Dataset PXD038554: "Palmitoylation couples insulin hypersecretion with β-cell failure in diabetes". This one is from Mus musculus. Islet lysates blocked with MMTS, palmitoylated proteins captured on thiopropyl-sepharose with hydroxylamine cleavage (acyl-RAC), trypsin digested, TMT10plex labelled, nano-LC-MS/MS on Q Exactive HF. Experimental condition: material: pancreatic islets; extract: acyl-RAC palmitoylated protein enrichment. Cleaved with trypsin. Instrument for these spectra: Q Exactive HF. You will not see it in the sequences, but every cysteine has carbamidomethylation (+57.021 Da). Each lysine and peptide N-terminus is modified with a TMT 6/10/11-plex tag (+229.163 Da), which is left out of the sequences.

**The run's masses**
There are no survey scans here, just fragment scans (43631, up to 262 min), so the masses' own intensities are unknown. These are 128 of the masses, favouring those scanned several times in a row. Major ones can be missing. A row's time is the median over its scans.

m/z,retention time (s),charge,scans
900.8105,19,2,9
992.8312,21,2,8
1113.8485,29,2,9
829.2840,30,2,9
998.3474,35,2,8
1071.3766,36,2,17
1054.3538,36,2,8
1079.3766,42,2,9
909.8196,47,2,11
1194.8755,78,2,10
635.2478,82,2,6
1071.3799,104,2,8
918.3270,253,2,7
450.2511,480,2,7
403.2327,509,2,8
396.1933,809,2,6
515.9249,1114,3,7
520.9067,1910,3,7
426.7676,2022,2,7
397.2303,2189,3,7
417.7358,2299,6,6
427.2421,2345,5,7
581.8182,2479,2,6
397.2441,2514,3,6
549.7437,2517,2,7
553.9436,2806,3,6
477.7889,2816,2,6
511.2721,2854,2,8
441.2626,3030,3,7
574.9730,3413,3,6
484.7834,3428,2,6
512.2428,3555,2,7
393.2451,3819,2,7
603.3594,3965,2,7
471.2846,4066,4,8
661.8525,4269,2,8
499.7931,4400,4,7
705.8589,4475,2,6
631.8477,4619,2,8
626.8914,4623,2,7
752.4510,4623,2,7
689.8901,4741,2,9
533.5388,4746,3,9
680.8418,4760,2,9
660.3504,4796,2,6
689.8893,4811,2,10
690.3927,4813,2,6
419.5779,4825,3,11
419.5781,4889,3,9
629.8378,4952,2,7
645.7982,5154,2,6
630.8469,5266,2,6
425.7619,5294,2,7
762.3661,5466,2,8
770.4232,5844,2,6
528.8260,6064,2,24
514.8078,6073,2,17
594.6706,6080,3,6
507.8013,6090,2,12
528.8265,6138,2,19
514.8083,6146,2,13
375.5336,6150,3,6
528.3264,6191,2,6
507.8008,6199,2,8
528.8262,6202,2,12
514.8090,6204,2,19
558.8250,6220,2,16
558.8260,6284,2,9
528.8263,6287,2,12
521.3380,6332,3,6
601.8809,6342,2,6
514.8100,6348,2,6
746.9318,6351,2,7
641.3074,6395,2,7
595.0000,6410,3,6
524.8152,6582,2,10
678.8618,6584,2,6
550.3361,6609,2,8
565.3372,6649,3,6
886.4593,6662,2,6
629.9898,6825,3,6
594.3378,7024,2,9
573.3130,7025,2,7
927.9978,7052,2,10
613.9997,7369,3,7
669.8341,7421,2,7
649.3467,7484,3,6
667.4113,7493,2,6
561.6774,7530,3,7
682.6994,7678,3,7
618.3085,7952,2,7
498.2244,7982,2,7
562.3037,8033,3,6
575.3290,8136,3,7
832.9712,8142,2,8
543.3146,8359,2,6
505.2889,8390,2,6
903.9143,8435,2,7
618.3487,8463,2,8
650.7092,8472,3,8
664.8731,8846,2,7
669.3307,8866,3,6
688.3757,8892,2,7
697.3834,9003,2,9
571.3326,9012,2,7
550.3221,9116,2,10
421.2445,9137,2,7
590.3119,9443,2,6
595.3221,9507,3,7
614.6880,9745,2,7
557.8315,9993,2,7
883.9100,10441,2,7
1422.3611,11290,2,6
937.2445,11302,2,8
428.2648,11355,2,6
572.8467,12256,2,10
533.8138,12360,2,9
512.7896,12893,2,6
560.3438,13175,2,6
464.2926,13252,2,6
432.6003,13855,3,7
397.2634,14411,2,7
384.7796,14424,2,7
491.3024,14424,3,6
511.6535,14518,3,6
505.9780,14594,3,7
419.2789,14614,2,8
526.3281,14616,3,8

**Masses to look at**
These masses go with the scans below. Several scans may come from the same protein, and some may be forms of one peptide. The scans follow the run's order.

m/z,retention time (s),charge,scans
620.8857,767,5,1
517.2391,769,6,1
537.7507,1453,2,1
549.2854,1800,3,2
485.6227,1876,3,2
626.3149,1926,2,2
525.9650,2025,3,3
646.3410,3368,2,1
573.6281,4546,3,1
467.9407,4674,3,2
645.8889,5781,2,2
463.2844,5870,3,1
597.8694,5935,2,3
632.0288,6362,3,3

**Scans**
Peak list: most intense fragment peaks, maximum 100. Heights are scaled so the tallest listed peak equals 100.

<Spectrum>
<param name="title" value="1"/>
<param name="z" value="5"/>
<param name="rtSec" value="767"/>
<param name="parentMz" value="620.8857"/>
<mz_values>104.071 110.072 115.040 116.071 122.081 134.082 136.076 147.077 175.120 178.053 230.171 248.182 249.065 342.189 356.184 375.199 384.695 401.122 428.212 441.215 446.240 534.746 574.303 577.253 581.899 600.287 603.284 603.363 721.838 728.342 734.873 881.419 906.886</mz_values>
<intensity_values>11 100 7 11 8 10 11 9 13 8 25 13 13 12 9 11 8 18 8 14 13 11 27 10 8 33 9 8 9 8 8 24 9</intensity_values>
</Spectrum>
Likeliest peptide: SEQHGSSSGLSSSYGQHGSGSHQSSGHGR via the M+2 peak
Assignment confidence: 90%
Fragment assignments: 175.120: y_1, 600.287: y_6, 728.342: y_7, 577.253: y_12^2, 906.886: y_18^2, 446.240: b_2, 574.303: b_3, 356.184: b_4^2, 384.695: b_5^2, 428.212: b_6^2, 534.746: b_9-H2O^2, 721.838: b_13-H2O^2, 110.072: imm. H, 136.076: imm. Y, 230.171: tag ion

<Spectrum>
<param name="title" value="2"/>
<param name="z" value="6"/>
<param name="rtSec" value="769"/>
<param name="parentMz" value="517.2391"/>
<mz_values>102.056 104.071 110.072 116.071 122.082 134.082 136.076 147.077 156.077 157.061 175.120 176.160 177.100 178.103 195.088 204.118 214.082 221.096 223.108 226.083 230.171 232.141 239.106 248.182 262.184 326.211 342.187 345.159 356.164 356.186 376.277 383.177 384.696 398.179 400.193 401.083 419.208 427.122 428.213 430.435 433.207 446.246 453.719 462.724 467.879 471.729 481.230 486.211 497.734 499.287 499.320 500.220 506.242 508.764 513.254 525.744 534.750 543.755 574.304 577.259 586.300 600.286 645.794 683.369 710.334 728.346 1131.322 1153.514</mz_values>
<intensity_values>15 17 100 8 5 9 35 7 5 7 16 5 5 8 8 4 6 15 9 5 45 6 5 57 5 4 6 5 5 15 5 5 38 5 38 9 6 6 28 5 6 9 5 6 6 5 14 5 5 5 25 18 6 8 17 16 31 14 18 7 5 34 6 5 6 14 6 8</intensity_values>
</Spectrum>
Likeliest peptide: SEQHGSSSGLSSSYGQHGSGSHQSSGHGR
Assignment confidence: 99%
Fragment assignments: 175.120: y_1, 232.141: y_2, 513.254: y_5, 600.286: y_6, 728.346: y_7, 433.207: y_8^2, 1153.514: y_12, 577.259: y_12^2, 645.794: y_13^2, 446.246: b_2, 574.304: b_3, 356.186: b_4^2, 384.696: b_5^2, 428.213: b_6^2, 471.729: b_7^2, 543.755: b_9^2, 710.334: y_7-H2O, 356.164: y_7-NH3^2, 419.208: b_6-H2O^2, 462.724: b_7-H2O^2, 506.242: b_8-H2O^2, 534.750: b_9-H2O^2, 195.088: int. HG, 486.211: int. YGQH, 102.056: imm. E, 110.072: imm. H, 136.076: imm. Y, 230.171: tag ion

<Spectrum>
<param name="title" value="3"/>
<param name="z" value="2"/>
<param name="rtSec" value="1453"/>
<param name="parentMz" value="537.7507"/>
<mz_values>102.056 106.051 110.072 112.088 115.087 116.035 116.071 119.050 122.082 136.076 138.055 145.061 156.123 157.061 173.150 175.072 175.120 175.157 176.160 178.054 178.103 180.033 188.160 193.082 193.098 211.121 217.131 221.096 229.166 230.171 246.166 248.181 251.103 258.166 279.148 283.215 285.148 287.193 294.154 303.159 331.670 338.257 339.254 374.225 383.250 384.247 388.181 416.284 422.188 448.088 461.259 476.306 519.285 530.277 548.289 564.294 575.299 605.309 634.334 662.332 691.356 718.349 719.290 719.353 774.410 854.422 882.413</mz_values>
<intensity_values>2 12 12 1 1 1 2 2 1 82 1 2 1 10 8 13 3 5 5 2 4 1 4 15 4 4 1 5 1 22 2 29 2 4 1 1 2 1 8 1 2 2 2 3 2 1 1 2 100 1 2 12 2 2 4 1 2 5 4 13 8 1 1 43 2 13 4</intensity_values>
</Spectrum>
Likeliest peptide: GSSSGGGYSS
Assignment confidence: 99%
Fragment assignments: 106.051: y_1, 193.082: y_2, 287.193: b_1, 374.225: b_2, 461.259: b_3, 548.289: b_4, 605.309: b_5, 662.332: b_6, 719.353: b_7, 882.413: b_8, 175.072: y_2-H2O, 530.277: b_4-H2O, 634.334: a_6, 691.356: a_7, 854.422: a_8, 136.076: imm. Y, 230.171: tag ion

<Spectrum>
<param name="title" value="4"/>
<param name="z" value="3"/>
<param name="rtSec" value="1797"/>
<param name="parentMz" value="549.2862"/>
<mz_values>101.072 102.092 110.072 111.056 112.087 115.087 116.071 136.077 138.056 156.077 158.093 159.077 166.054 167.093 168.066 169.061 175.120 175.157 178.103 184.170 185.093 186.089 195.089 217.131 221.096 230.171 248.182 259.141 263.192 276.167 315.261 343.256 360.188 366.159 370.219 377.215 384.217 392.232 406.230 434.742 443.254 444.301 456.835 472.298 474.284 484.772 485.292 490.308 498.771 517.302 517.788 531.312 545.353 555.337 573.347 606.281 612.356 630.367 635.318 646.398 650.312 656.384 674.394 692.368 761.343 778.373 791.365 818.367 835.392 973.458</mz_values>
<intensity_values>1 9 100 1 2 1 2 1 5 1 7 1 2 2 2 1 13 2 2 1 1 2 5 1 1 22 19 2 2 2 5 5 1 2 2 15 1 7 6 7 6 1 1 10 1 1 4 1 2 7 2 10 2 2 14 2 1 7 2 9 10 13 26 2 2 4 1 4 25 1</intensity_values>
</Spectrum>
Likeliest peptide: LETTHGQTGDTTR
Assignment confidence: 99%
Fragment assignments: 175.120: y_1, 276.167: y_2, 377.215: y_3, 650.312: y_6, 778.373: y_7, 835.392: y_8, 343.256: b_1, 472.298: b_2, 573.347: b_3, 674.394: b_4, 406.230: b_5^2, 434.742: b_6^2, 498.771: b_7^2, 635.318: b_10^2, 158.093: y_1-NH3, 259.141: y_2-NH3, 360.188: y_3-NH3, 761.343: y_7-NH3, 818.367: y_8-NH3, 555.337: b_3-H2O, 656.384: b_4-H2O, 315.261: a_1, 444.301: a_2, 545.353: a_3, 646.398: a_4, 159.077: int. TG, 167.093: int. HG-CO, 186.089: int. GQ, 195.089: int. HG, 101.072: imm. Q, 110.072: imm. H, 112.087: imm. R-NH3, 230.171: tag ion

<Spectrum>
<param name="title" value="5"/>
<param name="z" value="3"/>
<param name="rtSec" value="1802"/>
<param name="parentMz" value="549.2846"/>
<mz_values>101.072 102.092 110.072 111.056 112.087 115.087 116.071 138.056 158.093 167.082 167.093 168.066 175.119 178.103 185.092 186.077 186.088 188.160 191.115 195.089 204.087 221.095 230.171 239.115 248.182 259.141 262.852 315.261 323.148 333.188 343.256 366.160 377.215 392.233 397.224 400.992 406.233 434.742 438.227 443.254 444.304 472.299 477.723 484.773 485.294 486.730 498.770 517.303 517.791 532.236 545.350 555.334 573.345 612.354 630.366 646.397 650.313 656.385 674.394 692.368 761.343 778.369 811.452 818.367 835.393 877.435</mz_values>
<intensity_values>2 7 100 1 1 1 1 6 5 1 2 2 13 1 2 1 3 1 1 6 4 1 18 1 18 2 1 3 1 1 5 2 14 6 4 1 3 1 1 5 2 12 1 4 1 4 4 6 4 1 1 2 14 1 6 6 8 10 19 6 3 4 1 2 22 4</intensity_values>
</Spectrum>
The same precursor as scan 4 and at about the same time. Shared peaks include scan 4's b_5^2, b_6^2, b_7^2, y_1, y_3, y_6, y_7 and y_8.
Likeliest peptide: LETTHGQTGDTTR
Assignment confidence: 99%
Fragment assignments: 175.119: y_1, 377.215: y_3, 650.313: y_6, 778.369: y_7, 835.393: y_8, 486.730: y_9^2, 343.256: b_1, 472.299: b_2, 573.345: b_3, 674.394: b_4, 811.452: b_5, 406.233: b_5^2, 434.742: b_6^2, 498.770: b_7^2, 158.093: y_1-NH3, 259.141: y_2-NH3, 532.236: y_5-NH3, 761.343: y_7-NH3, 818.367: y_8-NH3, 477.723: y_9-H2O^2, 555.334: b_3-H2O, 656.385: b_4-H2O, 397.224: b_5-H2O^2, 315.261: a_1, 444.304: a_2, 545.350: a_3, 646.397: a_4, 167.093: int. HG-CO, 186.088: int. GQ, 195.089: int. HG, 239.115: int. TH, 323.148: int. HGQ, 101.072: imm. Q, 110.072: imm. H, 112.087: imm. R-NH3, 230.171: tag ion

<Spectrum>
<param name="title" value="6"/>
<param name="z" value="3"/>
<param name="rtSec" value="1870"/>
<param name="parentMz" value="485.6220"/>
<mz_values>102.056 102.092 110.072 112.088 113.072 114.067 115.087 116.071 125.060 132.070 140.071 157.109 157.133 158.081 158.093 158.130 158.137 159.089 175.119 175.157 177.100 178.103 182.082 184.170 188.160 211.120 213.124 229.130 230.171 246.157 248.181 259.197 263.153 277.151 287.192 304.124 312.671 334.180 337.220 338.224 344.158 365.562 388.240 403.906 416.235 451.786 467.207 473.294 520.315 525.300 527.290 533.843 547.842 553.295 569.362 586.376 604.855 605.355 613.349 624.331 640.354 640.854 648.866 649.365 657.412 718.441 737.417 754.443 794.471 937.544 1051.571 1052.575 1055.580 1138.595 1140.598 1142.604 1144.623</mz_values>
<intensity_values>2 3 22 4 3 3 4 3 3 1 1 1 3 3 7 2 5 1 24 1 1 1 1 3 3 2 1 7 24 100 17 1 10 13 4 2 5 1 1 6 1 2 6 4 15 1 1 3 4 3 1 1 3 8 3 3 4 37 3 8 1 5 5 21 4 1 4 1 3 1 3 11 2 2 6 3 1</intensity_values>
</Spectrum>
Likeliest peptide: GEHAIKDAR
Assignment confidence: 50%
Other candidates: GEHALKDAR 50%
Fragment assignments (best match): 175.119: y_1, 246.157: y_2, 718.441: y_4, 451.786: y_6^2, 520.315: y_7^2, 287.192: b_1, 416.235: b_2, 553.295: b_3, 277.151: b_3^2, 624.331: b_4, 312.671: b_4^2, 737.417: b_5, 547.842: b_6^2, 605.355: b_7^2, 157.109: y_1-H2O, 158.093: y_1-NH3, 229.130: y_2-NH3, 344.158: y_3-NH3, 259.197: a_1, 388.240: a_2, 525.300: a_3, 473.294: int. KD, 586.376: int. IKD, 657.412: int. AIKD, 102.056: imm. E, 110.072: imm. H, 112.088: imm. R-NH3, 230.171: tag ion

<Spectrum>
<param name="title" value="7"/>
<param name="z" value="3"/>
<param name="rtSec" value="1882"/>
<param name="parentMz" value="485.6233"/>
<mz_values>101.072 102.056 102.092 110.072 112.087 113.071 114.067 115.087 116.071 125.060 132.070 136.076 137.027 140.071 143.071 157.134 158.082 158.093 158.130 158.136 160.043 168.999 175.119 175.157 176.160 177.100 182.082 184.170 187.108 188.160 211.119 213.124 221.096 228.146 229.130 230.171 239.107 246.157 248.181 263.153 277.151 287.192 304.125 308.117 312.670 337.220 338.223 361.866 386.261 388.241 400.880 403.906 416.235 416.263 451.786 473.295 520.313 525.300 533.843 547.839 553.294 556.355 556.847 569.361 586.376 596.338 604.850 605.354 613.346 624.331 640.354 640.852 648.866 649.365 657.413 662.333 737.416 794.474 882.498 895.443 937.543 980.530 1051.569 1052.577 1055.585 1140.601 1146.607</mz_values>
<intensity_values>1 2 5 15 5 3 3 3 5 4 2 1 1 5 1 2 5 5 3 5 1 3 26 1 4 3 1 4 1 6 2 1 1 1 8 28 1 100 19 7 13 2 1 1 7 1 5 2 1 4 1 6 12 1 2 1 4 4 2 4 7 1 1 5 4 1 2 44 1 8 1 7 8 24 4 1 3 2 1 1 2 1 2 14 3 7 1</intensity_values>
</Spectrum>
Likeliest peptide: GEHAIKDAR
Assignment confidence: 50%
Other candidates: GEHALKDAR 50%
Fragment assignments (best match): 175.119: y_1, 246.157: y_2, 416.263: y_5^2, 451.786: y_6^2, 520.313: y_7^2, 287.192: b_1, 416.235: b_2, 553.294: b_3, 277.151: b_3^2, 624.331: b_4, 312.670: b_4^2, 737.416: b_5, 547.839: b_6^2, 605.354: b_7^2, 158.093: y_1-NH3, 228.146: y_2-H2O, 229.130: y_2-NH3, 388.241: a_2, 525.300: a_3, 596.338: a_4, 473.295: int. KD, 586.376: int. IKD, 657.413: int. AIKD, 102.056: imm. E, 110.072: imm. H, 112.087: imm. R-NH3, 230.171: tag ion

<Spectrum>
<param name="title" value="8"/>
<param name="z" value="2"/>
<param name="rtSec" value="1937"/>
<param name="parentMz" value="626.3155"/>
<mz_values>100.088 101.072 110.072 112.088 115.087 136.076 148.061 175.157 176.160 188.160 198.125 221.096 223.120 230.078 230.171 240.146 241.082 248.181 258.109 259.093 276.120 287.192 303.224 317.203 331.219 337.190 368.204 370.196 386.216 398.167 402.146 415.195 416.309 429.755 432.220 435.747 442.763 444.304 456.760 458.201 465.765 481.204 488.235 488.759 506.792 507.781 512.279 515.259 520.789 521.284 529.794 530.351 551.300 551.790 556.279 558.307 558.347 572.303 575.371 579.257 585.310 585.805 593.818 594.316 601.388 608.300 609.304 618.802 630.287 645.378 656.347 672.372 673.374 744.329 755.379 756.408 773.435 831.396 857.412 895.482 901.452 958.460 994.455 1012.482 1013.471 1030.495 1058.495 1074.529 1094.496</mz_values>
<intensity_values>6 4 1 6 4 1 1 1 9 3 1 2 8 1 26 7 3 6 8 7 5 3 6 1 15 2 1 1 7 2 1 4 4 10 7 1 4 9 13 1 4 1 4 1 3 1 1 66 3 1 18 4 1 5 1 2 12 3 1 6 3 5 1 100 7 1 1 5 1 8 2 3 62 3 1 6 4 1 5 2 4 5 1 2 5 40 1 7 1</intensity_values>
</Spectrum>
Likeliest peptide: TLNDM[Oxidation]RQE
Assignment confidence: 99%
Fragment assignments: 148.061: y_1, 276.120: y_2, 432.220: y_3, 579.257: y_4, 331.219: b_1, 444.304: b_2, 558.347: b_3, 673.374: b_4, 488.759: b_6^2, 258.109: y_2-H2O, 259.093: y_2-NH3, 415.195: y_3-NH3, 515.259: y_4-CH4SO, 630.287: y_5-CH4SO, 744.329: y_6-CH4SO, 857.412: y_7-CH4SO, 656.347: b_4-NH3, 756.408: b_5-CH4SO, 303.224: a_1, 416.309: a_2, 530.351: a_3, 645.378: a_4, 594.316: p-CH4SO^2, 101.072: imm. Q, 112.088: imm. R-NH3, 230.171: tag ion

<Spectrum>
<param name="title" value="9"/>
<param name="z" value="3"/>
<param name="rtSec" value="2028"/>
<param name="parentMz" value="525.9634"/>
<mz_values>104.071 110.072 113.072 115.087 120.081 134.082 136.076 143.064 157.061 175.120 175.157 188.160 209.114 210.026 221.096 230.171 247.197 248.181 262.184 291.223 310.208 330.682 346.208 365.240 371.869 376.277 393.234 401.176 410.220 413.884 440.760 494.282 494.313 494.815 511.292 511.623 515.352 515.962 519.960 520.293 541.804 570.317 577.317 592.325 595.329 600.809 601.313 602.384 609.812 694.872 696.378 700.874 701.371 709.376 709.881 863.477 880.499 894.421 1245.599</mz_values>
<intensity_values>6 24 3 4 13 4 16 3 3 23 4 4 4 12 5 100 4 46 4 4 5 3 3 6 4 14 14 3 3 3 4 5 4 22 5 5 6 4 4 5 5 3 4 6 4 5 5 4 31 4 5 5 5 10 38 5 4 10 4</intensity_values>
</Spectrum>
Likeliest peptide: YTTTSSSSRK
Assignment confidence: 99%
Fragment assignments: 376.277: y_1, 310.208: y_3^2, 880.499: y_6, 440.760: y_6^2, 541.804: y_8^2, 592.325: y_9^2, 393.234: b_1, 494.282: b_2, 595.329: b_3, 696.378: b_4, 600.809: b_9^2, 515.352: y_2-NH3, 602.384: y_3-NH3, 863.477: y_6-NH3, 577.317: b_3-H2O, 365.240: a_1, 519.960: p-H2O^3, 520.293: p-NH3^3, 136.076: imm. Y, 230.171: tag ion, 601.313: b_9^2 13C

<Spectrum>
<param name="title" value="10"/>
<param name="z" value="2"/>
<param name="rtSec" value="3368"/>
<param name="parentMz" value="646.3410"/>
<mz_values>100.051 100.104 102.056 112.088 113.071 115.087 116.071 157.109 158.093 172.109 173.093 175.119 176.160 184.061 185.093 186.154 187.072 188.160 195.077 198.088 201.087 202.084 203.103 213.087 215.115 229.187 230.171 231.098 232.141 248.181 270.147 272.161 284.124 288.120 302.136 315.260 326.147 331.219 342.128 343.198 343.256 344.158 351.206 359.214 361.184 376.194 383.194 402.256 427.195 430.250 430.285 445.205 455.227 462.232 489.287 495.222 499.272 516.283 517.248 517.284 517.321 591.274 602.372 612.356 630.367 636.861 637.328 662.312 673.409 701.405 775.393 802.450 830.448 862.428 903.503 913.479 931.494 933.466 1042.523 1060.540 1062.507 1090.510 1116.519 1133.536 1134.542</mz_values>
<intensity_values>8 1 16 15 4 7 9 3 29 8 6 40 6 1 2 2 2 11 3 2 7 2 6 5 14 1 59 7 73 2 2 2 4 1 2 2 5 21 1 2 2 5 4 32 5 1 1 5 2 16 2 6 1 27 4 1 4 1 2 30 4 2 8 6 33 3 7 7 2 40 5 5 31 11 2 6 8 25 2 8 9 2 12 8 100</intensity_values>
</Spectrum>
Likeliest peptide: EASLAETEGR
Assignment confidence: 99%
Fragment assignments: 175.119: y_1, 232.141: y_2, 361.184: y_3, 462.232: y_4, 591.274: y_5, 662.312: y_6, 775.393: y_7, 862.428: y_8, 933.466: y_9, 359.214: b_1, 430.250: b_2, 517.284: b_3, 630.367: b_4, 701.405: b_5, 830.448: b_6, 931.494: b_7, 1060.540: b_8, 157.109: y_1-H2O, 158.093: y_1-NH3, 215.115: y_2-NH3, 344.158: y_3-NH3, 445.205: y_4-NH3, 499.272: b_3-H2O, 612.356: b_4-H2O, 913.479: b_7-H2O, 1042.523: b_8-H2O, 331.219: a_1, 402.256: a_2, 489.287: a_3, 602.372: a_4, 673.409: a_5, 802.450: a_6, 903.503: a_7, 637.328: p-H2O^2, 173.093: int. AE-CO, 187.072: int. EG, 201.087: int. AE, 203.103: int. ET-CO, 213.087: int. ET-H2O, 231.098: int. ET, 272.161: int. ASL, 284.124: int. AET-H2O, 288.120: int. TEG, 302.136: int. AET, 343.198: int. ASLA, 102.056: imm. E, 112.088: imm. R-NH3, 230.171: tag ion

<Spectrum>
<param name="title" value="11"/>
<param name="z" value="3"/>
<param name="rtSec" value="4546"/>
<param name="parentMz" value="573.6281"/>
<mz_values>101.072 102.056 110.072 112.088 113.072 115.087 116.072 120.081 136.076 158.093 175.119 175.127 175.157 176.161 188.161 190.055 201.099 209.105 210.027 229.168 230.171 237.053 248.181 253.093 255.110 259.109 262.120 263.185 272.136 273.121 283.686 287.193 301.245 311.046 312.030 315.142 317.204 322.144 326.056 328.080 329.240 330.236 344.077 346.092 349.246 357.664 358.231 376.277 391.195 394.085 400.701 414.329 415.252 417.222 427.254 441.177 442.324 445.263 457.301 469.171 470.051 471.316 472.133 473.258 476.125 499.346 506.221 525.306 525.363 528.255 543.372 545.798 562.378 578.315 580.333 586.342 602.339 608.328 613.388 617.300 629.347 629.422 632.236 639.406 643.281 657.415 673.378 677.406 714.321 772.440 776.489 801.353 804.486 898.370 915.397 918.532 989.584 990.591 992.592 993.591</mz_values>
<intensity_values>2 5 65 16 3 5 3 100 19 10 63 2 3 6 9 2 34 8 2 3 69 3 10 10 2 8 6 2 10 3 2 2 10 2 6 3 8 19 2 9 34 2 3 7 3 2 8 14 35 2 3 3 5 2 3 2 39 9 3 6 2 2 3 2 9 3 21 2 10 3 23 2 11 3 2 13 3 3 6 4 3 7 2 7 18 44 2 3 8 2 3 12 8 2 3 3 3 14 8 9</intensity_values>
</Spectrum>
Likeliest peptide: VITNFNSAHDTDR
Assignment confidence: 99%
Fragment assignments: 175.119: y_1, 391.195: y_3, 506.221: y_4, 643.281: y_5, 322.144: y_5^2, 714.321: y_6, 357.664: y_6^2, 801.353: y_7, 915.397: y_8, 329.240: b_1, 442.324: b_2, 543.372: b_3, 657.415: b_4, 804.486: b_5, 918.532: b_6, 158.093: y_1-NH3, 272.136: y_2-H2O, 273.121: y_2-NH3, 898.370: y_8-NH3, 525.363: b_3-H2O, 639.406: b_4-H2O, 301.245: a_1, 414.329: a_2, 629.422: a_4, 776.489: a_5, 209.105: int. AH, 253.093: int. HD, 262.120: int. NF, 469.171: int. HDTD, 110.072: imm. H, 112.088: imm. R-NH3, 120.081: imm. F, 230.171: tag ion

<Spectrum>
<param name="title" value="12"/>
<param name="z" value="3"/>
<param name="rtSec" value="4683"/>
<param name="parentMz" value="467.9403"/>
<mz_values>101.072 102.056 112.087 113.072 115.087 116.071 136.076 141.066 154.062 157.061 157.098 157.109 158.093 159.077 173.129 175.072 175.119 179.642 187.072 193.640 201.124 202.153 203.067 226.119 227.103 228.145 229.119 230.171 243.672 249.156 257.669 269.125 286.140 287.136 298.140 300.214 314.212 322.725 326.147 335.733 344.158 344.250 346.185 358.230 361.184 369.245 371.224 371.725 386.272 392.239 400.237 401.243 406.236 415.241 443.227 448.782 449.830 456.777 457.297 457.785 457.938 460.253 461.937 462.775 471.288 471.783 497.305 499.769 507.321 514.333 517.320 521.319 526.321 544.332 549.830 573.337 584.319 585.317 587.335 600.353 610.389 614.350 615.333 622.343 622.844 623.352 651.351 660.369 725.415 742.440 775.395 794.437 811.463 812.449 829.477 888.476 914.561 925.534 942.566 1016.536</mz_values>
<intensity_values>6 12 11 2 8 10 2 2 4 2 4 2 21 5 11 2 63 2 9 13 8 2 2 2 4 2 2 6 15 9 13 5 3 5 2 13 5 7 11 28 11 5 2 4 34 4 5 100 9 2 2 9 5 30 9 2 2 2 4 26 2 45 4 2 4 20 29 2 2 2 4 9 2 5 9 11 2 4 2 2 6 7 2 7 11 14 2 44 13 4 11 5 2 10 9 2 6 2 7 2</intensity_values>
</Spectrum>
Likeliest peptide: RQLDSIVGER
Assignment confidence: 99%
Fragment assignments: 175.119: y_1, 361.184: y_3, 460.253: y_4, 573.337: y_5, 660.369: y_6, 775.395: y_7, 888.476: y_8, 1016.536: y_9, 386.272: b_1, 193.640: b_1^2, 514.333: b_2, 257.669: b_2^2, 314.212: b_3^2, 742.440: b_4, 371.725: b_4^2, 829.477: b_5, 415.241: b_5^2, 942.566: b_6, 471.783: b_6^2, 521.319: b_7^2, 549.830: b_8^2, 614.350: b_9^2, 157.109: y_1-H2O, 158.093: y_1-NH3, 287.136: y_2-NH3, 344.158: y_3-NH3, 443.227: y_4-NH3, 499.769: y_9-H2O^2, 497.305: b_2-NH3, 249.156: b_2-NH3^2, 610.389: b_3-NH3, 725.415: b_4-NH3, 811.463: b_5-H2O, 812.449: b_5-NH3, 406.236: b_5-H2O^2, 925.534: b_6-NH3, 462.775: b_6-H2O^2, 914.561: a_6, 461.937: p-H2O^3, 157.098: int. VG, 159.077: int. GE-CO, 173.129: int. SI-CO, 175.072: int. DS-CO, 187.072: int. GE, 201.124: int. SI, 203.067: int. DS, 229.119: int. LD, 286.140: int. VGE, 101.072: imm. Q, 102.056: imm. E, 112.087: imm. R-NH3, 230.171: tag ion

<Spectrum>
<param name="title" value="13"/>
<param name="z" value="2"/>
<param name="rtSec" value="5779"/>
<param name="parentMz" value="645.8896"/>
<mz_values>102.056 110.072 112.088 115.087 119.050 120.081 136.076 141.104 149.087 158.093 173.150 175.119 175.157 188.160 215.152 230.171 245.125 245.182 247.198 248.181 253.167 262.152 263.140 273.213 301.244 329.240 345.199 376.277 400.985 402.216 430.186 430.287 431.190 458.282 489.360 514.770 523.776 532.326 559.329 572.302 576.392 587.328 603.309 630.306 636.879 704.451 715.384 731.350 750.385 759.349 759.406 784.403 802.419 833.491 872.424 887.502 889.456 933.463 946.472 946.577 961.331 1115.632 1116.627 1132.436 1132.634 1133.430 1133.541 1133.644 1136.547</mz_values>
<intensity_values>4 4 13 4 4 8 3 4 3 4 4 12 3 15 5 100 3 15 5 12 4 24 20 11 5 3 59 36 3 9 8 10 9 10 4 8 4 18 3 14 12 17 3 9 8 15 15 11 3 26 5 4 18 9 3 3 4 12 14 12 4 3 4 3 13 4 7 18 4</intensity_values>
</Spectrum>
Likeliest peptide: DIEQSIK
Assignment confidence: 99%
Fragment assignments: 376.277: y_1, 489.360: y_2, 576.392: y_3, 704.451: y_4, 833.491: y_5, 946.577: y_6, 345.199: b_1, 458.282: b_2, 587.328: b_3, 715.384: b_4, 802.419: b_5, 784.403: b_5-H2O, 430.287: a_2, 559.329: a_3, 636.879: p-H2O^2, 102.056: imm. E, 230.171: tag ion

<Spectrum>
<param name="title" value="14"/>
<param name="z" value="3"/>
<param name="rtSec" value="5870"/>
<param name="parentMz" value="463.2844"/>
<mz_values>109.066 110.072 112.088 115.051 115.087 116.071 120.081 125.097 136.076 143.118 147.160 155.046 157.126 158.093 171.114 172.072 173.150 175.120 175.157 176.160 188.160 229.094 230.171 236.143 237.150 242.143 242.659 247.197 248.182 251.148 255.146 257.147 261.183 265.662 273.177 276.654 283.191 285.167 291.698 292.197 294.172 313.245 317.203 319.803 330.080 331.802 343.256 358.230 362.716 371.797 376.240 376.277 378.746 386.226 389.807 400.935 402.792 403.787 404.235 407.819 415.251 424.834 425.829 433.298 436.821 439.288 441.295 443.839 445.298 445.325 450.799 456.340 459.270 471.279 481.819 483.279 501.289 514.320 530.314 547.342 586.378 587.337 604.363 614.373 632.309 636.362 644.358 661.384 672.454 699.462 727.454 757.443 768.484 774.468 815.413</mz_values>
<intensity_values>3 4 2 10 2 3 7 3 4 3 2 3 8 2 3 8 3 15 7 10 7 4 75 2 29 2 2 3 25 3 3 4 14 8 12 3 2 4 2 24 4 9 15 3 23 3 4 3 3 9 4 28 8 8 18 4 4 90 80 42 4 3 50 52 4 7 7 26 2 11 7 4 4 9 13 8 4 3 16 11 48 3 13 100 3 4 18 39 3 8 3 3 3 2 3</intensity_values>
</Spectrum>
Likeliest peptide: SSPLLGGNGK
Assignment confidence: 99%
Fragment assignments: 376.277: y_1, 433.298: y_2, 547.342: y_3, 604.363: y_4, 661.384: y_5, 774.468: y_6, 317.203: b_1, 404.235: b_2, 501.289: b_3, 614.373: b_4, 727.454: b_5, 530.314: y_3-NH3, 265.662: y_3-NH3^2, 587.337: y_4-NH3, 294.172: y_4-NH3^2, 644.358: y_5-NH3, 757.443: y_6-NH3, 386.226: b_2-H2O, 483.279: b_3-H2O, 376.240: a_2, 586.378: a_4, 699.462: a_5, 229.094: int. GGN, 230.171: tag ion

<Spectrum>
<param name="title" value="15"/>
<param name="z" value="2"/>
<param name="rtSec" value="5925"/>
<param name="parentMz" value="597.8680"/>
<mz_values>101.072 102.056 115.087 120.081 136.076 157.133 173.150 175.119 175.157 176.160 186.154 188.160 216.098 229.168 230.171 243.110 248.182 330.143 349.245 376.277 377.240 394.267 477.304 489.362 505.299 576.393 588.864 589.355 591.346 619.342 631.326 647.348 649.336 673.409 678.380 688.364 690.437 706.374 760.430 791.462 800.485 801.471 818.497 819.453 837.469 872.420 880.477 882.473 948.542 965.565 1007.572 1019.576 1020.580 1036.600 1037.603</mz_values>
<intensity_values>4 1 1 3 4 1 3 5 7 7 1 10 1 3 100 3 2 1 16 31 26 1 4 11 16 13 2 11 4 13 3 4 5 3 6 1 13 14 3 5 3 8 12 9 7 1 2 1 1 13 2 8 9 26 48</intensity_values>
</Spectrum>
Likeliest peptide: FGGQSLK
Assignment confidence: 90%
Fragment assignments: 376.277: y_1, 489.362: y_2, 576.393: y_3, 818.497: y_6, 377.240: b_1, 619.342: b_4, 706.374: b_5, 819.453: b_6, 800.485: y_6-H2O, 801.471: y_6-NH3, 688.364: b_5-H2O, 349.245: a_1, 591.346: a_4, 678.380: a_5, 791.462: a_6, 588.864: p-H2O^2, 589.355: p-NH3^2, 243.110: int. GGQ, 330.143: int. GGQS, 101.072: imm. Q, 120.081: imm. F, 230.171: tag ion

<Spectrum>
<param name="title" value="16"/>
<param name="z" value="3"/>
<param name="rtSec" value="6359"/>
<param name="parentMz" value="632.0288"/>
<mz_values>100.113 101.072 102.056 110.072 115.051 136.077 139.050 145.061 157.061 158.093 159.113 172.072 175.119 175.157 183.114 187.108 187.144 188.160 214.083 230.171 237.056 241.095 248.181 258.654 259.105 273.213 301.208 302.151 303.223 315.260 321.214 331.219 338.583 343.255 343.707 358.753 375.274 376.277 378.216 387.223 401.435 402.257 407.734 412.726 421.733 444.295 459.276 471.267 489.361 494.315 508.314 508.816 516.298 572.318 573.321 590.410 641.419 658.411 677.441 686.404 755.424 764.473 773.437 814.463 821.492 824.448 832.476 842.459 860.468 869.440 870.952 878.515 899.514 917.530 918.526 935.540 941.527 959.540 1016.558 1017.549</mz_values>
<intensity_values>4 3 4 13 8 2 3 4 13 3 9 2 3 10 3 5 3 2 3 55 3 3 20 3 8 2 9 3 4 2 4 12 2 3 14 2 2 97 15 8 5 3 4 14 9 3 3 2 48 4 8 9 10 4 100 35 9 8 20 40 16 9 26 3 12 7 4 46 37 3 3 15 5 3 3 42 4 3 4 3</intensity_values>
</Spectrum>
Likeliest peptide: ATGGGLSSVGGGSSTIK
Assignment confidence: 99%
Fragment assignments: 376.277: y_1, 489.361: y_2, 590.410: y_3, 677.441: y_4, 764.473: y_5, 821.492: y_6, 878.515: y_7, 935.540: y_8, 301.208: b_1, 402.257: b_2, 459.276: b_3, 516.298: b_4, 573.321: b_5, 686.404: b_6, 773.437: b_7, 860.468: b_8, 959.540: b_9, 1016.558: b_10, 917.530: y_8-H2O, 755.424: b_7-H2O, 842.459: b_8-H2O, 941.527: b_9-H2O, 273.213: a_1, 658.411: a_6, 832.476: a_8, 115.051: int. GG, 145.061: int. GS, 159.113: int. SV-CO, 172.072: int. GGG, 187.108: int. SV, 259.105: int. GGGS, 387.223: int. LSSV, 230.171: tag ion, 918.526: y_8-H2O 13C

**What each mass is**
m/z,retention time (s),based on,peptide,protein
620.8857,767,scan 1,SEQHGSSSGLSSSYGQHGSGSHQSSGHGR via the M+2 peak,-
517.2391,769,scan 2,SEQHGSSSGLSSSYGQHGSGSHQSSGHGR,-
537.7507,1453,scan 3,GSSSGGGYSS,-
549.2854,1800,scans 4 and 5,LETTHGQTGDTTR,-
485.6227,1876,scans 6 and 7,GEHAIKDAR (I or L uncertain),-
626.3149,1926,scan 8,TLNDM[Oxidation]RQE,-
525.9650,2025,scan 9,YTTTSSSSRK,-
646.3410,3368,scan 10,EASLAETEGR,-
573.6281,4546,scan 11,VITNFNSAHDTDR,-
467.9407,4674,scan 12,RQLDSIVGER,-
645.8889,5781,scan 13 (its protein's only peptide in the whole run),DIEQSIK,Anxa4 (rests on one peptide)
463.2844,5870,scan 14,SSPLLGGNGK,-
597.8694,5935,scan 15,FGGQSLK,Sdha
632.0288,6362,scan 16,ATGGGLSSVGGGSSTIK,-